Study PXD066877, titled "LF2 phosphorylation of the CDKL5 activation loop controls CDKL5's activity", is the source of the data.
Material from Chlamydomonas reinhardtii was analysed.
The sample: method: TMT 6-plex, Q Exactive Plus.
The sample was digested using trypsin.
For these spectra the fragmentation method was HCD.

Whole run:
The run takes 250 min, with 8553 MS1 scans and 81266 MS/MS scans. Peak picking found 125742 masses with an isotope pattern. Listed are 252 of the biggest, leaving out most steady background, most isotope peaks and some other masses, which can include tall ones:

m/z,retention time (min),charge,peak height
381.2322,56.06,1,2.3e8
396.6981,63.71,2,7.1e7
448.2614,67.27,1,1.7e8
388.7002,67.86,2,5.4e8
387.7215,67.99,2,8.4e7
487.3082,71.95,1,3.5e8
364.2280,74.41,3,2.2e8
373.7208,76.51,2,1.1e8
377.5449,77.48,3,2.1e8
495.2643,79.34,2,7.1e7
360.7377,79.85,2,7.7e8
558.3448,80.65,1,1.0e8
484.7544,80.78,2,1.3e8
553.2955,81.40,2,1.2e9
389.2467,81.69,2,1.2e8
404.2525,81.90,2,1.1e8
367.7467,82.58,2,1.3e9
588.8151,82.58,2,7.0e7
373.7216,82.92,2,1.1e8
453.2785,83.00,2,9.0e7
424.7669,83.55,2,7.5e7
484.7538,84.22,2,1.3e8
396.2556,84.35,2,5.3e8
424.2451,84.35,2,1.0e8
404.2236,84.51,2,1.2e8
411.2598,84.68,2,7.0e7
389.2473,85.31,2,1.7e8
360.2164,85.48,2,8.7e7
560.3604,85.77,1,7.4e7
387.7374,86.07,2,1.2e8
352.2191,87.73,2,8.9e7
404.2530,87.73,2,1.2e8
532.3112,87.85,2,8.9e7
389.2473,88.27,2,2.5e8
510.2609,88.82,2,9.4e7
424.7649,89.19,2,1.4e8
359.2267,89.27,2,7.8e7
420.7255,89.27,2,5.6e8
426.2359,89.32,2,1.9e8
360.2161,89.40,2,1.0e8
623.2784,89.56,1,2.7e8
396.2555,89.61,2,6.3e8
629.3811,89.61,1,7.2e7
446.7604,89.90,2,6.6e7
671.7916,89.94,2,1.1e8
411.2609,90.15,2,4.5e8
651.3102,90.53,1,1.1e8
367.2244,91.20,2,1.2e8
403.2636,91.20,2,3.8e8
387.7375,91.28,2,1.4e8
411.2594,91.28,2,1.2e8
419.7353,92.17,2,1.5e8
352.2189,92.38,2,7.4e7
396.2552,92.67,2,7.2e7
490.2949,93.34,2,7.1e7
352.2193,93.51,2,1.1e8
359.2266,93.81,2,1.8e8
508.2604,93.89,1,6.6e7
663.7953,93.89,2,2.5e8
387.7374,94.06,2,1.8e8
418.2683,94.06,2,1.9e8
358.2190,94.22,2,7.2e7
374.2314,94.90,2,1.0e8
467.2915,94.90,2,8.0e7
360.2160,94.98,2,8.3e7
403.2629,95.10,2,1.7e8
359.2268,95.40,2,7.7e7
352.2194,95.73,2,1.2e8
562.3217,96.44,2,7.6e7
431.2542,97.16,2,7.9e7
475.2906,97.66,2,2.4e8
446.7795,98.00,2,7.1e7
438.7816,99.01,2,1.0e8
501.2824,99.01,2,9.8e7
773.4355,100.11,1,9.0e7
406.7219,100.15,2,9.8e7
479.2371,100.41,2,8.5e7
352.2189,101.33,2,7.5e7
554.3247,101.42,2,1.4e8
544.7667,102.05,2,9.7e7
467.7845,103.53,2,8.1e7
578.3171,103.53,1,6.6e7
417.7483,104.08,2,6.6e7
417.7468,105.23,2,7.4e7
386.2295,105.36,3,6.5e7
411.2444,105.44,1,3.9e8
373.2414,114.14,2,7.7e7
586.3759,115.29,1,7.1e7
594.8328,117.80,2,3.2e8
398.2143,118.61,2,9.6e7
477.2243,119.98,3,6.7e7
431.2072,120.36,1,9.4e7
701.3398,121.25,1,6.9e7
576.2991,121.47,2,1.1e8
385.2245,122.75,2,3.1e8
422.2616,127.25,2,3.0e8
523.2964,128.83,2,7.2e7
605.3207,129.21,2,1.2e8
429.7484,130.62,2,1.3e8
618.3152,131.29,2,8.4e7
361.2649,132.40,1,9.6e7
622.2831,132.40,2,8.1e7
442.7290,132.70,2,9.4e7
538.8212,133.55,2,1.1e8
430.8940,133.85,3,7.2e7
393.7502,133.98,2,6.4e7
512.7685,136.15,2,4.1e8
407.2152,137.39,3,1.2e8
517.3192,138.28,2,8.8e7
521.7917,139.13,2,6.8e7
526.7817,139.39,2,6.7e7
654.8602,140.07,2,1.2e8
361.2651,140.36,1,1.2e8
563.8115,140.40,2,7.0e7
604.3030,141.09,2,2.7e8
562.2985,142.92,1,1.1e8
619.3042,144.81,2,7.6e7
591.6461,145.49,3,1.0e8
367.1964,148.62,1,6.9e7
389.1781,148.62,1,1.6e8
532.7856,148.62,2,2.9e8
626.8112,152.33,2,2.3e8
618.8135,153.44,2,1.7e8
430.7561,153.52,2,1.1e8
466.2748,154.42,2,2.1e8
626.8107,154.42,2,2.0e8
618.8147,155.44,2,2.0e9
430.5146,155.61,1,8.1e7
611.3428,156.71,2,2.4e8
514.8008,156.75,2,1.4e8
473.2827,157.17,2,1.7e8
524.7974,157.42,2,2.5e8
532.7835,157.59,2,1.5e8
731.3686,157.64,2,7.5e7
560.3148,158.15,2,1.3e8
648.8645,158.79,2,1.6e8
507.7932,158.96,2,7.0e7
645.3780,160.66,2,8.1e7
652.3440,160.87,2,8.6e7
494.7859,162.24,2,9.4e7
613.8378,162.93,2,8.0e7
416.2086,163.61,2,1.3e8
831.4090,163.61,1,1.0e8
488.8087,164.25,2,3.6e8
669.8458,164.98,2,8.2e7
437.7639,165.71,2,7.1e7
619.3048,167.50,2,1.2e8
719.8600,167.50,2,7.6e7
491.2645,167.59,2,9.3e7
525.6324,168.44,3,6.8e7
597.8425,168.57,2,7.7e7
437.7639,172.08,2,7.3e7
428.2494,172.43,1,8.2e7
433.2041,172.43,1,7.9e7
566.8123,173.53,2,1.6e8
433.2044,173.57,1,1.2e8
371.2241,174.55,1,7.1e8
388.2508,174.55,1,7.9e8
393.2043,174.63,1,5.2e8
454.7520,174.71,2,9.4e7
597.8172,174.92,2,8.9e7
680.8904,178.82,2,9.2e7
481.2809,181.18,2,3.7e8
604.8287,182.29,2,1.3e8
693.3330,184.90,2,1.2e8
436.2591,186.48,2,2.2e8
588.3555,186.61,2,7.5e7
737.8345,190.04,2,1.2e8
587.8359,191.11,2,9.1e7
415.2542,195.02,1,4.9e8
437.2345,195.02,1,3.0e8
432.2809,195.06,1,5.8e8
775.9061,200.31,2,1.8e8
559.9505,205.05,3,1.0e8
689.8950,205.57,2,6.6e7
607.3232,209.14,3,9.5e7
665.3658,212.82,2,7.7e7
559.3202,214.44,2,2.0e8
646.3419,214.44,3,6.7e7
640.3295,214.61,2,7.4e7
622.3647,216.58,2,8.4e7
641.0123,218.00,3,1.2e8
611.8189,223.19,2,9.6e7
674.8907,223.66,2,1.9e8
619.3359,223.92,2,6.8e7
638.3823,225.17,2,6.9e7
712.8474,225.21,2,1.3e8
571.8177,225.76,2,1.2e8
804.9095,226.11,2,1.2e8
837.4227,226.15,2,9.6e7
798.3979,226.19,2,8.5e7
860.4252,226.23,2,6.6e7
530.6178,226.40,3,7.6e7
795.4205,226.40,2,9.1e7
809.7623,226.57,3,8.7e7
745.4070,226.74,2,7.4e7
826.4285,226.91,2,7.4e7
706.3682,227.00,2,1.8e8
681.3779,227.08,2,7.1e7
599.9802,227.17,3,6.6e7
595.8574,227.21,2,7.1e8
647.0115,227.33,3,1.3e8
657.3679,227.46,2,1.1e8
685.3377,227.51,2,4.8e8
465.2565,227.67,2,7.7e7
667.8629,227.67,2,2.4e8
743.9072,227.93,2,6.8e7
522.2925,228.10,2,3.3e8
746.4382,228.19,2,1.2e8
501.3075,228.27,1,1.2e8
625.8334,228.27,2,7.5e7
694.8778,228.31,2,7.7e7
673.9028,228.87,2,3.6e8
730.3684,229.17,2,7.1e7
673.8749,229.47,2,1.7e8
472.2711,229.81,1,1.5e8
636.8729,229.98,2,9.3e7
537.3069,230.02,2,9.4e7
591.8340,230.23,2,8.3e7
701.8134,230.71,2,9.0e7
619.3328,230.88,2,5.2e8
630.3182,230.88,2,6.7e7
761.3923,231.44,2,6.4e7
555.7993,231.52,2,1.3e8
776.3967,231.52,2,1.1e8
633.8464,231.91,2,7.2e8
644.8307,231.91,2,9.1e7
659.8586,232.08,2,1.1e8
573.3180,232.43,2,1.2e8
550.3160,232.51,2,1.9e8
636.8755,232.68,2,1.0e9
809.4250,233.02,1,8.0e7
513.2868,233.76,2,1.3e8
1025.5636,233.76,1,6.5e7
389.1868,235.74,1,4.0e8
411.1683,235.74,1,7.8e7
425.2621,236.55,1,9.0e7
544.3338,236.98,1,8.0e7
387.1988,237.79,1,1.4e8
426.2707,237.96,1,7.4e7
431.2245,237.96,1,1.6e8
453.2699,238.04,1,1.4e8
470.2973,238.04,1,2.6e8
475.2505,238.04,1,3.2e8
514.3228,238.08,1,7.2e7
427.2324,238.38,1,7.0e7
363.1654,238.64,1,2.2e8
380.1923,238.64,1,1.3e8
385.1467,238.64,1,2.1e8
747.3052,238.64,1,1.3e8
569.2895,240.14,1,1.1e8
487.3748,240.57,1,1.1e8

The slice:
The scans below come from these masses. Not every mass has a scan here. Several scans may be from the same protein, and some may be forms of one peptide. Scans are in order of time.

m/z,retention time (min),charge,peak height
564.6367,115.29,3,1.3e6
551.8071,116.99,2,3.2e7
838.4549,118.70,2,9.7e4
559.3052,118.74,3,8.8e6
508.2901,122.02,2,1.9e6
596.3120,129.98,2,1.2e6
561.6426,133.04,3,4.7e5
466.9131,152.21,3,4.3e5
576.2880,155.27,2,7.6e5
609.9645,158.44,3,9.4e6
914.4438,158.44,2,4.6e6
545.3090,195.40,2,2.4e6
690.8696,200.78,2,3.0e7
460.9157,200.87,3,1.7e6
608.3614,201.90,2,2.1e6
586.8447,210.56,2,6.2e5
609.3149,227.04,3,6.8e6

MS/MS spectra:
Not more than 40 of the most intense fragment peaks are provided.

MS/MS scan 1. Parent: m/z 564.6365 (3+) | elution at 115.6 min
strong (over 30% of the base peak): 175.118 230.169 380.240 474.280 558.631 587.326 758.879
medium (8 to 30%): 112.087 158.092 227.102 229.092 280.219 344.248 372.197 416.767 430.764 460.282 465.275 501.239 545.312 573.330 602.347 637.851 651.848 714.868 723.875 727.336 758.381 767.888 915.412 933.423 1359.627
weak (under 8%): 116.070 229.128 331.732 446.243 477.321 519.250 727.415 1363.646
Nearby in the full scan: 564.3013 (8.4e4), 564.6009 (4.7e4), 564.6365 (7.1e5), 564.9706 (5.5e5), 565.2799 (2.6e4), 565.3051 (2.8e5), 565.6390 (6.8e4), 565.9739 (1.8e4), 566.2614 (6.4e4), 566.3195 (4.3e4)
Peaks accounted for: no ion series assigned
Call: none found

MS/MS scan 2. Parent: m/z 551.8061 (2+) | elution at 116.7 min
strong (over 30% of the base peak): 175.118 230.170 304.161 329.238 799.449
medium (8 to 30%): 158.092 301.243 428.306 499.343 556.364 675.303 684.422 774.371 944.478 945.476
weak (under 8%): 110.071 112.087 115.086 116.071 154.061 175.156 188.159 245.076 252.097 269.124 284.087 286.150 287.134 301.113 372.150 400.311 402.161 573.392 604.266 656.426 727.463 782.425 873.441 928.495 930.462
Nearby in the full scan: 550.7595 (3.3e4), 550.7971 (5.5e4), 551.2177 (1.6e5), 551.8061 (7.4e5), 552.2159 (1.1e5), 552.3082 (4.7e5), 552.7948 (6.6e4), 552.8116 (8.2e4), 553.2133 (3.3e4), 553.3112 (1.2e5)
Peaks accounted for: immonium R-NH3 = 112.087 | y1-NH3 = 158.092 | y1 = 175.118 | cleaved tag = 230.170 | internal-DE = 245.076 | y2-H2O = 286.150 | y2-NH3 = 287.134 | internal-GQD = 301.113 | a1 = 301.243 | y2 = 304.161 | b1 = 329.238 | internal-AGQD = 372.150 | a2 = 400.311 | y3-NH3 = 402.161 | b2 = 428.306 | b3 = 499.343 | b4 = 556.364 | y5 = 604.266 | a5 = 656.426 | y6 = 675.303 | b5 = 684.422 | y7 = 774.371 | b6-NH3 = 782.425 | b6 = 799.449 | b7 = 928.495
Call: [TMT6plex]-VVAGQDER
ID confidence: 99%
Protein: Cilia- and flagella-associated protein 61 (CFAP61, A8IF44)

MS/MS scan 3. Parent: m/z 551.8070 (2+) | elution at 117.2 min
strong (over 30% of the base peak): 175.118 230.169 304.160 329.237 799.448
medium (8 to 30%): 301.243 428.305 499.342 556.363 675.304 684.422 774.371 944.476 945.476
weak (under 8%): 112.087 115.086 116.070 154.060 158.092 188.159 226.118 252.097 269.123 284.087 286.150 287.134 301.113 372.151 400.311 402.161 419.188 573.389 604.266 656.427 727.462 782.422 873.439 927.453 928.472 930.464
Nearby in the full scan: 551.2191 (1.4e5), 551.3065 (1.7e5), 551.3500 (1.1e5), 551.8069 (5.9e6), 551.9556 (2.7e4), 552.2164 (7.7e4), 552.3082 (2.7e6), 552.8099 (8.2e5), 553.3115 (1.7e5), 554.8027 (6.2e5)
Same precursor as scan 2. Recurring here: that scan's b4, b5, b6, y1, y2, y5, y6 and y7.
Peaks accounted for: immonium R-NH3 = 112.087 | y1-NH3 = 158.092 | y1 = 175.118 | cleaved tag = 230.169 | y2-H2O = 286.150 | y2-NH3 = 287.134 | internal-GQD = 301.113 | a1 = 301.243 | y2 = 304.160 | b1 = 329.237 | internal-AGQD = 372.151 | a2 = 400.311 | y3-NH3 = 402.161 | y3 = 419.188 | b2 = 428.305 | b3 = 499.342 | b4 = 556.363 | y5 = 604.266 | a5 = 656.427 | y6 = 675.304 | b5 = 684.422 | y7 = 774.371 | b6-NH3 = 782.422 | b6 = 799.448
Call: [TMT6plex]-VVAGQDER
ID confidence: 99%
Protein: Cilia- and flagella-associated protein 61 (CFAP61, A8IF44)

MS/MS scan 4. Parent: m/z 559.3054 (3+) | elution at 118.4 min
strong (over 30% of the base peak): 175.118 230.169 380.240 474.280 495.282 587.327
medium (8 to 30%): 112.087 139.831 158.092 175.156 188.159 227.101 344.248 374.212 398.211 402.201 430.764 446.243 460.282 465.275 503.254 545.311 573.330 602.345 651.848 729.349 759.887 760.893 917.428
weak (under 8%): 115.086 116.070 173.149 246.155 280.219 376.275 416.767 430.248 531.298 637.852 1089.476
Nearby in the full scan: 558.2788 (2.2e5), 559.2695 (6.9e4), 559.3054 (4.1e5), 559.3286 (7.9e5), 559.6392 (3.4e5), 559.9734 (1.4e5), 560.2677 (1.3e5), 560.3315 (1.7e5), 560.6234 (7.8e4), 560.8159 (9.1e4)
Peaks accounted for: immonium R-NH3 = 112.087 | y1-NH3 = 158.092 | y1 = 175.118 | internal-PE = 227.101 | cleaved tag = 230.169 | y2 = 246.155 | y3 = 374.212 | b3++ = 380.240 | b4++ = 430.764 | b5-H2O++ = 465.275 | b5++ = 474.280 | y4 = 503.254 | b7++ = 587.327 | b8++ = 651.848 | y6 = 729.349 | y8 = 917.428 | y10 = 1089.476
Call: [TMT6plex]-K[TMT6plex]GDTSPEEQAR
ID confidence: 99%
Protein: Uncharacterized protein (CHLRE_07g335750v5, A8JCJ2)

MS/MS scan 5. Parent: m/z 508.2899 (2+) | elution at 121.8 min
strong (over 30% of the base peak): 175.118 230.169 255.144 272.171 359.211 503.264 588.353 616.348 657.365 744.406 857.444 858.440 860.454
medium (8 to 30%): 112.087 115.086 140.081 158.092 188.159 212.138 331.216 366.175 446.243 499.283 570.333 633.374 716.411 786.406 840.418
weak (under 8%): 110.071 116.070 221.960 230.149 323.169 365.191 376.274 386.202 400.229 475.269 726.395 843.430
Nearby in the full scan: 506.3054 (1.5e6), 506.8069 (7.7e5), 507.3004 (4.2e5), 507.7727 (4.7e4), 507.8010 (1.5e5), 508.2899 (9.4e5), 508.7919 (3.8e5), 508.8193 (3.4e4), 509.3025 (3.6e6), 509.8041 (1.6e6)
Peaks accounted for: immonium R-NH3 = 112.087 | y1-NH3 = 158.092 | y1 = 175.118 | cleaved tag = 230.169 | y2-NH3 = 255.144 | y2 = 272.171 | a1 = 331.216 | b1 = 359.211 | internal-SGLQ = 386.202 | y3 = 400.229 | b2 = 446.243 | a3 = 475.269 | precursor-H2O++ = 499.283 | b3 = 503.264 | y5 = 570.333 | a4 = 588.353 | b4 = 616.348 | y6 = 657.365 | a5 = 716.411 | b5-H2O = 726.395 | b5 = 744.406
Call: [TMT6plex]-ESGLQPR
ID confidence: 99%
Protein: phosphoenolpyruvate carboxykinase (ATP) (CHLRE_02g141400v5, A8J0N7)

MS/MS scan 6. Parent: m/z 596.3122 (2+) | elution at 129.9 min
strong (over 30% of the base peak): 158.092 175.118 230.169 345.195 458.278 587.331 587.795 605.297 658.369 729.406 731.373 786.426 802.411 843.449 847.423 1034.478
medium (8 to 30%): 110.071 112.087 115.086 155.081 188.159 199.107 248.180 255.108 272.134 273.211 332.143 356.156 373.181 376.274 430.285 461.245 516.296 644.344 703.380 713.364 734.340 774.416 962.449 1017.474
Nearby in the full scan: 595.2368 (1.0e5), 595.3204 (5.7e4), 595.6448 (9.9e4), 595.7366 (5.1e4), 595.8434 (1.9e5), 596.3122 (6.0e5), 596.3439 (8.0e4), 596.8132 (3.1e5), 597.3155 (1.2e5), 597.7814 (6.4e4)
Peaks accounted for: immonium R-NH3 = 112.087 | y1-NH3 = 158.092 | y1 = 175.118 | cleaved tag = 230.169 | y2-NH3 = 272.134 | b1 = 345.195 | y3-NH3 = 373.181 | a2 = 430.285 | b2 = 458.278 | y4 = 461.245 | precursor-NH3++ = 587.795 | y6 = 605.297 | b4 = 644.344 | a5 = 703.380 | b5-H2O = 713.364 | b5 = 731.373 | y7 = 734.340 | a6 = 774.416 | b6 = 802.411 | y8 = 847.423
Call: [TMT6plex]-DLEGSATNR
ID confidence: 99%
Protein: Uncharacterized protein (CHLRE_09g399701v5, A0A2K3DEX7)

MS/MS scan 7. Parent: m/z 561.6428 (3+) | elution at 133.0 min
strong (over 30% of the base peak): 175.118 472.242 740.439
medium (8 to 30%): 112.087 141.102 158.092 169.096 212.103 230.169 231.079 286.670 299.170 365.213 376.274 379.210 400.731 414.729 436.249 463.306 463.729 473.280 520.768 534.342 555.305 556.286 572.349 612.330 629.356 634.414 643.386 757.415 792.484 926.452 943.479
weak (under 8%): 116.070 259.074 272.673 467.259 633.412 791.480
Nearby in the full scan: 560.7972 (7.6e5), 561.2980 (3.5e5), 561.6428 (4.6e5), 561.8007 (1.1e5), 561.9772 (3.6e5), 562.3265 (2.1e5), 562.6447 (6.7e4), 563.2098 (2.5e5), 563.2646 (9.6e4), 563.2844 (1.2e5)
Peaks accounted for: immonium R-NH3 = 112.087 | internal-PA-CO = 141.102 | y1-NH3 = 158.092 | internal-PA = 169.096 | y1 = 175.118 | cleaved tag = 230.169 | b3++ = 286.670 | internal-AVQ = 299.170 | b5++ = 379.210 | b6++ = 414.729 | b7-NH3++ = 463.729 | internal-PAVQA = 467.259 | b7++ = 472.242 | y4 = 473.280 | b8++ = 520.768 | b3-NH3 = 555.305 | b9++ = 556.286 | y5 = 572.349 | b4-NH3 = 612.330 | b4 = 629.356 | y6 = 643.386 | y7 = 740.439 | b5 = 757.415 | b7-NH3 = 926.452 | b7 = 943.479
Call: [TMT6plex]-RGEGQADPAVQAVR
ID confidence: 99%
Protein: AMMECR1 domain-containing protein (CHLRE_03g146687v5, A0A2K3DVJ2)

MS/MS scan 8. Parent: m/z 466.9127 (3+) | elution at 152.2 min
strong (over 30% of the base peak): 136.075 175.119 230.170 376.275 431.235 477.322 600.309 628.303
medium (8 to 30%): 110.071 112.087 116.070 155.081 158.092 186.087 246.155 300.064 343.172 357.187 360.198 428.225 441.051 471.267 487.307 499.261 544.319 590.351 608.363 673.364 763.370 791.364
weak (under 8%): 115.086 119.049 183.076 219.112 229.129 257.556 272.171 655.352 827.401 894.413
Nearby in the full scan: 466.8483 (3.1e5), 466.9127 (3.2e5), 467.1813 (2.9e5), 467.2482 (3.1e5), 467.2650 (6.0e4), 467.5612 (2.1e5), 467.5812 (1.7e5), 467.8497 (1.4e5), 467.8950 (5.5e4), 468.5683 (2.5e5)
Peaks accounted for: immonium R-NH3 = 112.087 | immonium Y = 136.075 | cleaved tag = 230.170 | b3 = 357.187 | y1 = 376.275 | b4 = 428.225 | a5 = 471.267 | y2 = 477.322 | b5 = 499.261 | y3-H2O = 590.351 | a6 = 600.309 | y3 = 608.363 | b6 = 628.303 | a7 = 763.370 | b7 = 791.364
Call: RAEAAEYMTK[TMT6plex]
ID confidence: 99%
Protein: Uncharacterized protein (CHLRE_07g335750v5, A8JCJ2)

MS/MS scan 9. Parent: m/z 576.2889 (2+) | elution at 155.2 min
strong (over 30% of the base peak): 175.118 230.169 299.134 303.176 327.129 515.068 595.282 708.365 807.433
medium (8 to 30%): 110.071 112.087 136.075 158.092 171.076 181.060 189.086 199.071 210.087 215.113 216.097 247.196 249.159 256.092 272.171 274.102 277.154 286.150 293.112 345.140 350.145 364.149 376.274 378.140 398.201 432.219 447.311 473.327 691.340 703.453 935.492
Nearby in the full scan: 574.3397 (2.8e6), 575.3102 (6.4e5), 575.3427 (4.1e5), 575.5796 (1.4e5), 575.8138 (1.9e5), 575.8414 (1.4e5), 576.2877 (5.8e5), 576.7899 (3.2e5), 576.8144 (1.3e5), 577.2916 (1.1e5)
Peaks accounted for: immonium R-NH3 = 112.087 | immonium Y = 136.075 | y1-NH3 = 158.092 | y1 = 175.118 | a2 = 189.086 | b2-H2O = 199.071 | y2-NH3 = 215.113 | internal-SGA = 216.097 | internal-LY-CO = 249.159 | b3-H2O = 256.092 | b3 = 274.102 | internal-LY = 277.154 | y3-NH3 = 286.150 | internal-YE = 293.112 | y3 = 303.176 | b4-H2O = 327.129 | b4 = 345.140 | internal-YEA = 364.149 | y4 = 432.219 | y5 = 595.282 | y6-NH3 = 691.340 | y6 = 708.365 | y7 = 807.433 | y9 = 935.492
Call: ESGAVLYEAGR
ID confidence: 99%
Protein: Cilia- and flagella-associated protein 61 (CFAP61, A8IF44)

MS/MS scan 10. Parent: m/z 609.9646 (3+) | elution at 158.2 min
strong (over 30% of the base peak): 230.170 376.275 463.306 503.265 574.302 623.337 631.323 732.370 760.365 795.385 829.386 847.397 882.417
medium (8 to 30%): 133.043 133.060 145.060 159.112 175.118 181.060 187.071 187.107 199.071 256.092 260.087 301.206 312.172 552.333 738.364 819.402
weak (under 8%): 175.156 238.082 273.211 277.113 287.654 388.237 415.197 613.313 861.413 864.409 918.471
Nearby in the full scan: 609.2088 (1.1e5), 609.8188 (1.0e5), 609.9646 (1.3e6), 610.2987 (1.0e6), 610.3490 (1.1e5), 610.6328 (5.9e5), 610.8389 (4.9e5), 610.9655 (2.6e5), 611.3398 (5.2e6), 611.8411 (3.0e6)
Peaks accounted for: immonium C(cam) = 133.043 | internal-SG = 145.060 | internal-SV-CO = 159.112 | internal-DA = 187.071 | internal-SV = 187.107 | cleaved tag = 230.170 | internal-SGD = 260.087 | a1 = 273.211 | b1 = 301.206 | y3++ = 312.172 | y1 = 376.275 | b2 = 388.237 | y2 = 463.306 | b3 = 503.265 | b4 = 574.302 | b5-H2O = 613.313 | y3 = 623.337 | b5 = 631.323 | a6 = 732.370 | y4 = 738.364 | b6 = 760.365 | y5 = 795.385 | a7 = 819.402 | b7-H2O = 829.386 | b7 = 847.397 | y6-H2O = 864.409 | y6 = 882.417
Call: [TMT6plex]-ASDAGESVSGDC[Carbamidomethyl]SK[TMT6plex]
ID confidence: 99%
Protein: Uncharacterized protein (CHLRE_16g657650v5, A8J8I8)

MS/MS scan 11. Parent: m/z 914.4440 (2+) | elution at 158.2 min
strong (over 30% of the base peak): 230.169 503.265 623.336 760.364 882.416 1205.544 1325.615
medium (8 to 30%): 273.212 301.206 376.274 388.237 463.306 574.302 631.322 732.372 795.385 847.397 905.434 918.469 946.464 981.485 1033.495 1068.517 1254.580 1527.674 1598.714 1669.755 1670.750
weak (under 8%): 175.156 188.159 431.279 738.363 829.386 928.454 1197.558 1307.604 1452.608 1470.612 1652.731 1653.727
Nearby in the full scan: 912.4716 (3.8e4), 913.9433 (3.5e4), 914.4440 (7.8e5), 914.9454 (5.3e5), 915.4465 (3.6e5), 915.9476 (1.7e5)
The same neutral mass as scan 10, in a different charge state and at about the same time. Shared peaks include scan 10's b6, b7, y1, y2, y3, y4, y5 and y6.
Peaks accounted for: cleaved tag = 230.169 | a1 = 273.212 | b1 = 301.206 | y1 = 376.274 | b2 = 388.237 | y2 = 463.306 | b3 = 503.265 | b4 = 574.302 | y3 = 623.336 | b5 = 631.322 | a6 = 732.372 | y4 = 738.363 | b6 = 760.364 | y5 = 795.385 | b7-H2O = 829.386 | b7 = 847.397 | y6 = 882.416 | precursor-H2O++ = 905.434 | a8 = 918.469 | b8-H2O = 928.454 | b8 = 946.464 | y7 = 981.485 | b9 = 1033.495 | y8 = 1068.517 | y9 = 1197.558 | b11 = 1205.544 | y10 = 1254.580 | y11-H2O = 1307.604 | y11 = 1325.615 | b13 = 1452.608 | y13 = 1527.674
Call: [TMT6plex]-ASDAGESVSGDC[Carbamidomethyl]SK[TMT6plex]
ID confidence: 99%
Protein: Uncharacterized protein (CHLRE_16g657650v5, A8J8I8)

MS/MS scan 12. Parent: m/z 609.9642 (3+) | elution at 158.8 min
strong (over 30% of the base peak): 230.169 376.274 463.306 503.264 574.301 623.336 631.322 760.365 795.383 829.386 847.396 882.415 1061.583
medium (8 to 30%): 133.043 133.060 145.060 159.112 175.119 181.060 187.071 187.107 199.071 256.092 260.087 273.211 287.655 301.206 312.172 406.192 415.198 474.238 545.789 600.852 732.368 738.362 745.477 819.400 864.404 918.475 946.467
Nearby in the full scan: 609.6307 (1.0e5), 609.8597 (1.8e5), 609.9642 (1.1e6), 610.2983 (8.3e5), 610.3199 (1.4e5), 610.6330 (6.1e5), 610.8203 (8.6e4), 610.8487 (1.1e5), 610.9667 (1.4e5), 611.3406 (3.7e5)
Same precursor as scan 10. The peaks in common include scan 10's b7, y1, y2, y3, y3++, y4, y5 and y6.
Peaks accounted for: immonium C(cam) = 133.043 | internal-SG = 145.060 | internal-SV-CO = 159.112 | internal-DA = 187.071 | internal-SV = 187.107 | cleaved tag = 230.169 | internal-SGD = 260.087 | a1 = 273.211 | b1 = 301.206 | y3++ = 312.172 | y1 = 376.274 | y2 = 463.306 | b3 = 503.264 | b4 = 574.301 | y3 = 623.336 | b5 = 631.322 | a6 = 732.368 | y4 = 738.362 | b6 = 760.365 | y5 = 795.383 | a7 = 819.400 | b7-H2O = 829.386 | b7 = 847.396 | y6-H2O = 864.404 | y6 = 882.415 | a8 = 918.475 | b8 = 946.467
Call: [TMT6plex]-ASDAGESVSGDC[Carbamidomethyl]SK[TMT6plex]
ID confidence: 99%
Protein: Uncharacterized protein (CHLRE_16g657650v5, A8J8I8)

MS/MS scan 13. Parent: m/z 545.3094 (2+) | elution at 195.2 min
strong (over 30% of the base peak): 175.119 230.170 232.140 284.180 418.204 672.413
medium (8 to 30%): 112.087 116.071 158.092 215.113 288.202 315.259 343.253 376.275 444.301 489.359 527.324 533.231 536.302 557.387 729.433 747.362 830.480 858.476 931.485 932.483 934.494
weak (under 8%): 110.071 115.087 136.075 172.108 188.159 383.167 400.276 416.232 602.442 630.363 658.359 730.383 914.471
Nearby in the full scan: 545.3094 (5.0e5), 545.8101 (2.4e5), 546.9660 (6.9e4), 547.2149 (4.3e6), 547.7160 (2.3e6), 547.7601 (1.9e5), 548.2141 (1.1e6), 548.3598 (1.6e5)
Peaks accounted for: immonium R-NH3 = 112.087 | y1-NH3 = 158.092 | y1 = 175.119 | y2-NH3 = 215.113 | cleaved tag = 230.170 | y2 = 232.140 | a1 = 315.259 | b1 = 343.253 | y4 = 418.204 | b2 = 444.301 | y5 = 533.231 | precursor-H2O++ = 536.302 | b3 = 557.387 | b4 = 672.413 | b5 = 729.433 | y7 = 747.362 | a6 = 830.480 | b6 = 858.476
Call: [TMT6plex]-ITLDGEGR
ID confidence: 99%
Protein: Cilia- and flagella-associated protein 61 (CFAP61, A8IF44)

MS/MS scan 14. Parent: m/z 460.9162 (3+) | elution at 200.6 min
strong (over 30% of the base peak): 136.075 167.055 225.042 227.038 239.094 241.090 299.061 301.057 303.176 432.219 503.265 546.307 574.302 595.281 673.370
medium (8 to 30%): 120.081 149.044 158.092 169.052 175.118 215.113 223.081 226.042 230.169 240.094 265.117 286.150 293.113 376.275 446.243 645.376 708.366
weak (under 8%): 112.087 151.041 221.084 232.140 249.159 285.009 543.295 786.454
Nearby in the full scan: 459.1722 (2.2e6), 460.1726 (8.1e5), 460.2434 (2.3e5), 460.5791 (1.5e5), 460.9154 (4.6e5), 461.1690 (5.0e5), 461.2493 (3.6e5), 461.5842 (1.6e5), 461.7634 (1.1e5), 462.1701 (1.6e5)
Against scan 9, the neutral mass is about 229.16 Da heavier. The peaks in common include that scan's y1, y3, y4, y5 and y6. Moved by the same mass: scan 9's b3 to 503.265, b4 to 574.302.
Peaks accounted for: immonium R-NH3 = 112.087 | immonium Y = 136.075 | y1-NH3 = 158.092 | y1 = 175.118 | y2-NH3 = 215.113 | cleaved tag = 230.169 | y2 = 232.140 | internal-YE-CO = 265.117 | y3-NH3 = 286.150 | internal-YE = 293.113 | y3 = 303.176 | y4 = 432.219 | b2 = 446.243 | b3 = 503.265 | a4 = 546.307 | b4 = 574.302 | y5 = 595.281 | a5 = 645.376 | b5 = 673.370 | y6 = 708.366 | b6 = 786.454
Call: [TMT6plex]-ESGAVLYEAGR
ID confidence: 99%
Protein: Cilia- and flagella-associated protein 61 (CFAP61, A8IF44)

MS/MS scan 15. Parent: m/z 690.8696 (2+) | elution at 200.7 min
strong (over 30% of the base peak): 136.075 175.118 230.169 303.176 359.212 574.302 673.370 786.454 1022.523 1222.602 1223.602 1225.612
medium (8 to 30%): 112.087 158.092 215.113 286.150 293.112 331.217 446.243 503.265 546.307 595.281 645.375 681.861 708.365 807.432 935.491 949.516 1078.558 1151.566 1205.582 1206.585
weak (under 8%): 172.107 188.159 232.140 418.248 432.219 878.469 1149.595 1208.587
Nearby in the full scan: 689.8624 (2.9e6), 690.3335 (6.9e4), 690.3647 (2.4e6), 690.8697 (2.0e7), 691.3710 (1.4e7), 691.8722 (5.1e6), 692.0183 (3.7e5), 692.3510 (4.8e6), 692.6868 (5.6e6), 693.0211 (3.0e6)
The same neutral mass as scan 14, in a different charge state and at about the same time. The peaks in common include scan 14's b5, b6, y1, y2, y3, y4, y5 and y6.
Peaks accounted for: immonium R-NH3 = 112.087 | immonium Y = 136.075 | y1-NH3 = 158.092 | y1 = 175.118 | y2-NH3 = 215.113 | cleaved tag = 230.169 | y2 = 232.140 | y3-NH3 = 286.150 | internal-YE = 293.112 | y3 = 303.176 | a1 = 331.217 | b1 = 359.212 | a2 = 418.248 | y4 = 432.219 | b2 = 446.243 | b3 = 503.265 | a4 = 546.307 | b4 = 574.302 | y5 = 595.281 | a5 = 645.375 | b5 = 673.370 | precursor-H2O++ = 681.861 | y6 = 708.365 | b6 = 786.454 | y7 = 807.432 | y8 = 878.469 | y9 = 935.491 | b7 = 949.516 | y10 = 1022.523 | b8 = 1078.558 | b9 = 1149.595
Call: [TMT6plex]-ESGAVLYEAGR
ID confidence: 99%
Protein: Cilia- and flagella-associated protein 61 (CFAP61, A8IF44)

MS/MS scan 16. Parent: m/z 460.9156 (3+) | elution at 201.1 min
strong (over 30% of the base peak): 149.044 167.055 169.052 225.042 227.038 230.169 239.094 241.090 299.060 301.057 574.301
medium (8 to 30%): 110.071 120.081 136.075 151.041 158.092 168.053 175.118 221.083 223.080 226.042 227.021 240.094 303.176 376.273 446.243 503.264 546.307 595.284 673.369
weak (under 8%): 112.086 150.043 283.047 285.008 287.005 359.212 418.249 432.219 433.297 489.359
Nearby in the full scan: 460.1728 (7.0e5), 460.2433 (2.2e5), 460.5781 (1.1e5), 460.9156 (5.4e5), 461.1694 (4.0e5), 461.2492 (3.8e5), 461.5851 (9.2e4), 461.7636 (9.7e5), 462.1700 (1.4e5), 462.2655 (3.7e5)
The same neutral mass as scan 15, at another charge and at about the same time. The peaks in common include scan 15's b2, b3, b4, b5, y1, y3, y4 and y5.
Peaks accounted for: immonium R-NH3 = 112.086 | immonium Y = 136.075 | y1-NH3 = 158.092 | y1 = 175.118 | cleaved tag = 230.169 | y3 = 303.176 | b1 = 359.212 | a2 = 418.249 | y4 = 432.219 | b2 = 446.243 | b3 = 503.264 | a4 = 546.307 | b4 = 574.301 | y5 = 595.284 | b5 = 673.369
Call: [TMT6plex]-ESGAVLYEAGR
ID confidence: 99%
Protein: Cilia- and flagella-associated protein 61 (CFAP61, A8IF44)

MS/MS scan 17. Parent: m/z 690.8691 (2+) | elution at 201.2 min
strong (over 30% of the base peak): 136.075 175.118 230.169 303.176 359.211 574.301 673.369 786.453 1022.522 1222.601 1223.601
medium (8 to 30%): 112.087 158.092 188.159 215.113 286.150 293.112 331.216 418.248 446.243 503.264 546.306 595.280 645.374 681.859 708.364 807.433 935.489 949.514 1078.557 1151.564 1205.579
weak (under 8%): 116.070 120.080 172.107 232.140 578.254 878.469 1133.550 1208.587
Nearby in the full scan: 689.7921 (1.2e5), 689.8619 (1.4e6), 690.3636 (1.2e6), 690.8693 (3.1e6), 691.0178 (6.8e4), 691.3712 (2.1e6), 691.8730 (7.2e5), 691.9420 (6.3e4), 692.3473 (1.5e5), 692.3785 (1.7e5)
The same precursor as scan 15. Recurring here: scan 15's y2, y3, y5, y6, y7, y8, y9 and y10.
Peaks accounted for: immonium R-NH3 = 112.087 | immonium Y = 136.075 | y1-NH3 = 158.092 | y1 = 175.118 | y2-NH3 = 215.113 | cleaved tag = 230.169 | y2 = 232.140 | y3-NH3 = 286.150 | internal-YE = 293.112 | y3 = 303.176 | a1 = 331.216 | b1 = 359.211 | a2 = 418.248 | b2 = 446.243 | b3 = 503.264 | a4 = 546.306 | b4 = 574.301 | y5-NH3 = 578.254 | y5 = 595.280 | a5 = 645.374 | b5 = 673.369 | precursor-H2O++ = 681.859 | y6 = 708.364 | b6 = 786.453 | y7 = 807.433 | y8 = 878.469 | y9 = 935.489 | b7 = 949.514 | y10 = 1022.522 | b8 = 1078.557
Call: [TMT6plex]-ESGAVLYEAGR
ID confidence: 99%
Protein: Cilia- and flagella-associated protein 61 (CFAP61, A8IF44)

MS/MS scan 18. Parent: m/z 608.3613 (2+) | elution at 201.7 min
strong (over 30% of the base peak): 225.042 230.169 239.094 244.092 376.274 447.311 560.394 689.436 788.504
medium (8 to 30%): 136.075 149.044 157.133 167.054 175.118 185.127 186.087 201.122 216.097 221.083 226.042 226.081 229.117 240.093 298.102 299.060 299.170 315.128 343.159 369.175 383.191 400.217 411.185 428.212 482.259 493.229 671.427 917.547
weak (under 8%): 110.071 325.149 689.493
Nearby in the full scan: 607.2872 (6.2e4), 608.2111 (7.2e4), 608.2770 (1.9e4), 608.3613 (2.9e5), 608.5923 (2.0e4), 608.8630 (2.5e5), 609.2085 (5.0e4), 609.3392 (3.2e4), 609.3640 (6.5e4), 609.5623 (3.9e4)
Peaks accounted for: a2 = 157.133 | b2 = 185.127 | internal-AN = 186.087 | internal-EV-CO = 201.122 | internal-NE-CO = 216.097 | internal-NE-H2O = 226.081 | internal-EV = 229.117 | cleaved tag = 230.169 | internal-NE = 244.092 | b3 = 299.170 | internal-ANE = 315.128 | internal-NEV-H2O = 325.149 | internal-NEV = 343.159 | y1 = 376.274 | a4 = 400.217 | b4-NH3 = 411.185 | b4 = 428.212 | y2 = 447.311 | y3 = 560.394 | y4-H2O = 671.427 | y4 = 689.436 | y5 = 788.504 | y6 = 917.547
Call: LANEVELAK[TMT6plex]
ID confidence: 99%
Protein: Uncharacterized protein (CHLRE_07g335750v5, A8JCJ2)

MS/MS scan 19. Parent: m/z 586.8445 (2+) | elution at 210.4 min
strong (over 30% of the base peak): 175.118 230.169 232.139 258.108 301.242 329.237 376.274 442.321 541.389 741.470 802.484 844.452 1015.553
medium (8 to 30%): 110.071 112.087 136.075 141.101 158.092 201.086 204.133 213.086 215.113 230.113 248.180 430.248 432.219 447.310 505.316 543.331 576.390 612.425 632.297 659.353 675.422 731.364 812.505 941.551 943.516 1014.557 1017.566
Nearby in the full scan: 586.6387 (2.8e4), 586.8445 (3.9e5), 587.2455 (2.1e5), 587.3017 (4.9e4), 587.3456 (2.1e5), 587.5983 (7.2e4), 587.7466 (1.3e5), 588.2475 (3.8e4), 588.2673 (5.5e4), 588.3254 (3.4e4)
Peaks accounted for: immonium R-NH3 = 112.087 | y1-NH3 = 158.092 | y1 = 175.118 | internal-AE = 201.086 | y2-NH3 = 215.113 | cleaved tag = 230.169 | y2 = 232.139 | internal-AEG = 258.108 | a1 = 301.242 | b1 = 329.237 | y4 = 432.219 | b2 = 442.321 | b3 = 541.389 | b4 = 612.425 | y6 = 632.297 | y7 = 731.364 | b5 = 741.470 | b6 = 812.505 | y8 = 844.452 | b7 = 941.551
Call: [TMT6plex]-VLVAEAEGR
ID confidence: 99%
Protein: Cilia- and flagella-associated protein 61 (CFAP61, A8IF44)

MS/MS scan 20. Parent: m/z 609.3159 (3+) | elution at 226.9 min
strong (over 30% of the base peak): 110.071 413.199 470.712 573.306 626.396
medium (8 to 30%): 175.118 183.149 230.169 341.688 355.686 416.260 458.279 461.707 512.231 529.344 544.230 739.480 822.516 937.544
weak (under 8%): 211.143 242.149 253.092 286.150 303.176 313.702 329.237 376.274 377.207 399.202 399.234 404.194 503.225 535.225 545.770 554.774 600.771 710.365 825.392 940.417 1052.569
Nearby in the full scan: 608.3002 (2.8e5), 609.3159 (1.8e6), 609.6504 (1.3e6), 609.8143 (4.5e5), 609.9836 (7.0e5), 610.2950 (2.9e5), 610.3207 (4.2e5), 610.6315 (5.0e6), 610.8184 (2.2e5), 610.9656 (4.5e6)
Peaks accounted for: immonium H = 110.071 | y1 = 175.118 | internal-LP-CO = 183.149 | internal-LP = 211.143 | cleaved tag = 230.169 | internal-LQ = 242.149 | internal-DH = 253.092 | y2-NH3 = 286.150 | y2 = 303.176 | y5++ = 313.702 | b1 = 329.237 | b4++ = 355.686 | y3-NH3 = 399.234 | b5-H2O++ = 404.194 | b5++ = 413.199 | y3 = 416.260 | b2 = 458.279 | b6-H2O++ = 461.707 | b6++ = 470.712 | y4 = 529.344 | b7-H2O++ = 535.225 | b7++ = 544.230 | b3 = 573.306 | b8++ = 600.771 | y5 = 626.396 | b4 = 710.365 | y6 = 739.480 | y7-CH4SO = 822.516 | b5 = 825.392 | y8-CH4SO = 937.544 | b6 = 940.417 | y9-CH4SO = 1052.569
Call: [TMT6plex]-VEDHDDM[Oxidation]LPILQR
ID confidence: 99%
Protein: Cilia- and flagella-associated protein 61 (CFAP61, A8IF44)

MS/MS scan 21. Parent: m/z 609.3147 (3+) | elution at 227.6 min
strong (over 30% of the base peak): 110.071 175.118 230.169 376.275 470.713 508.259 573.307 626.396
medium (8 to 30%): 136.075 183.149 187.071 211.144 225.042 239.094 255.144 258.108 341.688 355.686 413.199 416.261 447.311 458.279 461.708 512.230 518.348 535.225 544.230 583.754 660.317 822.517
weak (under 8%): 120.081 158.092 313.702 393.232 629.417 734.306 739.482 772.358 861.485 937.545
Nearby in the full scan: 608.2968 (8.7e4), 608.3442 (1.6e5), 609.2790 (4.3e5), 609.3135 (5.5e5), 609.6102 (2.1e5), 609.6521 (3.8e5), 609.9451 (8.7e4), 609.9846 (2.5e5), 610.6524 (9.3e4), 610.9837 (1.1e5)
Same precursor as scan 20. Shared peaks include that scan's b5++, b6++, b7++, y1, y3, y5, y5++ and y6.
Peaks accounted for: immonium H = 110.071 | y1-NH3 = 158.092 | y1 = 175.118 | internal-LP-CO = 183.149 | internal-LP = 211.144 | cleaved tag = 230.169 | y5++ = 313.702 | b4++ = 355.686 | b5++ = 413.199 | y3 = 416.261 | b2 = 458.279 | b6-H2O++ = 461.708 | b6++ = 470.713 | b7-H2O++ = 535.225 | b7++ = 544.230 | b3 = 573.307 | y5 = 626.396 | y6 = 739.482 | y7-CH4SO = 822.517 | y8-CH4SO = 937.545
Call: [TMT6plex]-VEDHDDM[Oxidation]LPILQR
ID confidence: 99%
Protein: Cilia- and flagella-associated protein 61 (CFAP61, A8IF44)

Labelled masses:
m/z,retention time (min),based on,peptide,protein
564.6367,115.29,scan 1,unknown,-
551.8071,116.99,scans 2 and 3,[TMT6plex]-VVAGQDER,CFAP61
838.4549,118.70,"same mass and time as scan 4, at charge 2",[TMT6plex]-K[TMT6plex]GDTSPEEQAR,Uncharacterized protein (A8JCJ2)
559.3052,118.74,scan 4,[TMT6plex]-K[TMT6plex]GDTSPEEQAR,Uncharacterized protein (A8JCJ2)
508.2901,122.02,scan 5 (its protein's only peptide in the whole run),[TMT6plex]-ESGLQPR,phosphoenolpyruvate carboxykinase (ATP) (A8J0N7) (rests on one peptide)
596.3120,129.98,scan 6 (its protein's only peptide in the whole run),[TMT6plex]-DLEGSATNR,Uncharacterized protein (A0A2K3DEX7) (rests on one peptide)
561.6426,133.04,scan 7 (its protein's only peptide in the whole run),[TMT6plex]-RGEGQADPAVQAVR,AMMECR1 domain-containing protein (A0A2K3DVJ2) (rests on one peptide)
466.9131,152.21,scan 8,RAEAAEYMTK[TMT6plex],Uncharacterized protein (A8JCJ2)
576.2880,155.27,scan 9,ESGAVLYEAGR,CFAP61
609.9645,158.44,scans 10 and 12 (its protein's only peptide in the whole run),[TMT6plex]-ASDAGESVSGDC[Carbamidomethyl]SK[TMT6plex],Uncharacterized protein (A8J8I8) (rests on one peptide)
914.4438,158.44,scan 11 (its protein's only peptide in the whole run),[TMT6plex]-ASDAGESVSGDC[Carbamidomethyl]SK[TMT6plex],Uncharacterized protein (A8J8I8) (rests on one peptide)
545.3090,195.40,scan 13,[TMT6plex]-ITLDGEGR,CFAP61
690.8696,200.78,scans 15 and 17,[TMT6plex]-ESGAVLYEAGR,CFAP61
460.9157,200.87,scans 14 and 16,[TMT6plex]-ESGAVLYEAGR,CFAP61
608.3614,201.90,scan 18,LANEVELAK[TMT6plex],Uncharacterized protein (A8JCJ2)
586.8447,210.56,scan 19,[TMT6plex]-VLVAEAEGR,CFAP61
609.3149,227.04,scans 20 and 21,[TMT6plex]-VEDHDDM[Oxidation]LPILQR,CFAP61

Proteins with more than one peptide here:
- Scans 2, 3, 9, 13, 14, 15, 16, 17, 19, 20 and 21: 5 peptides of Cilia- and flagella-associated protein 61 (CFAP61, A8IF44). These scans cover residues 150-160, 174-186, 212-219, 222-230 and 1021-1028 of its 1147 residues.
- Scans 4, 8 and 18: 3 peptides of Uncharacterized protein (CHLRE_07g335750v5, A8JCJ2). These scans cover residues 117-127, 402-410 and 693-702 of its 782 residues.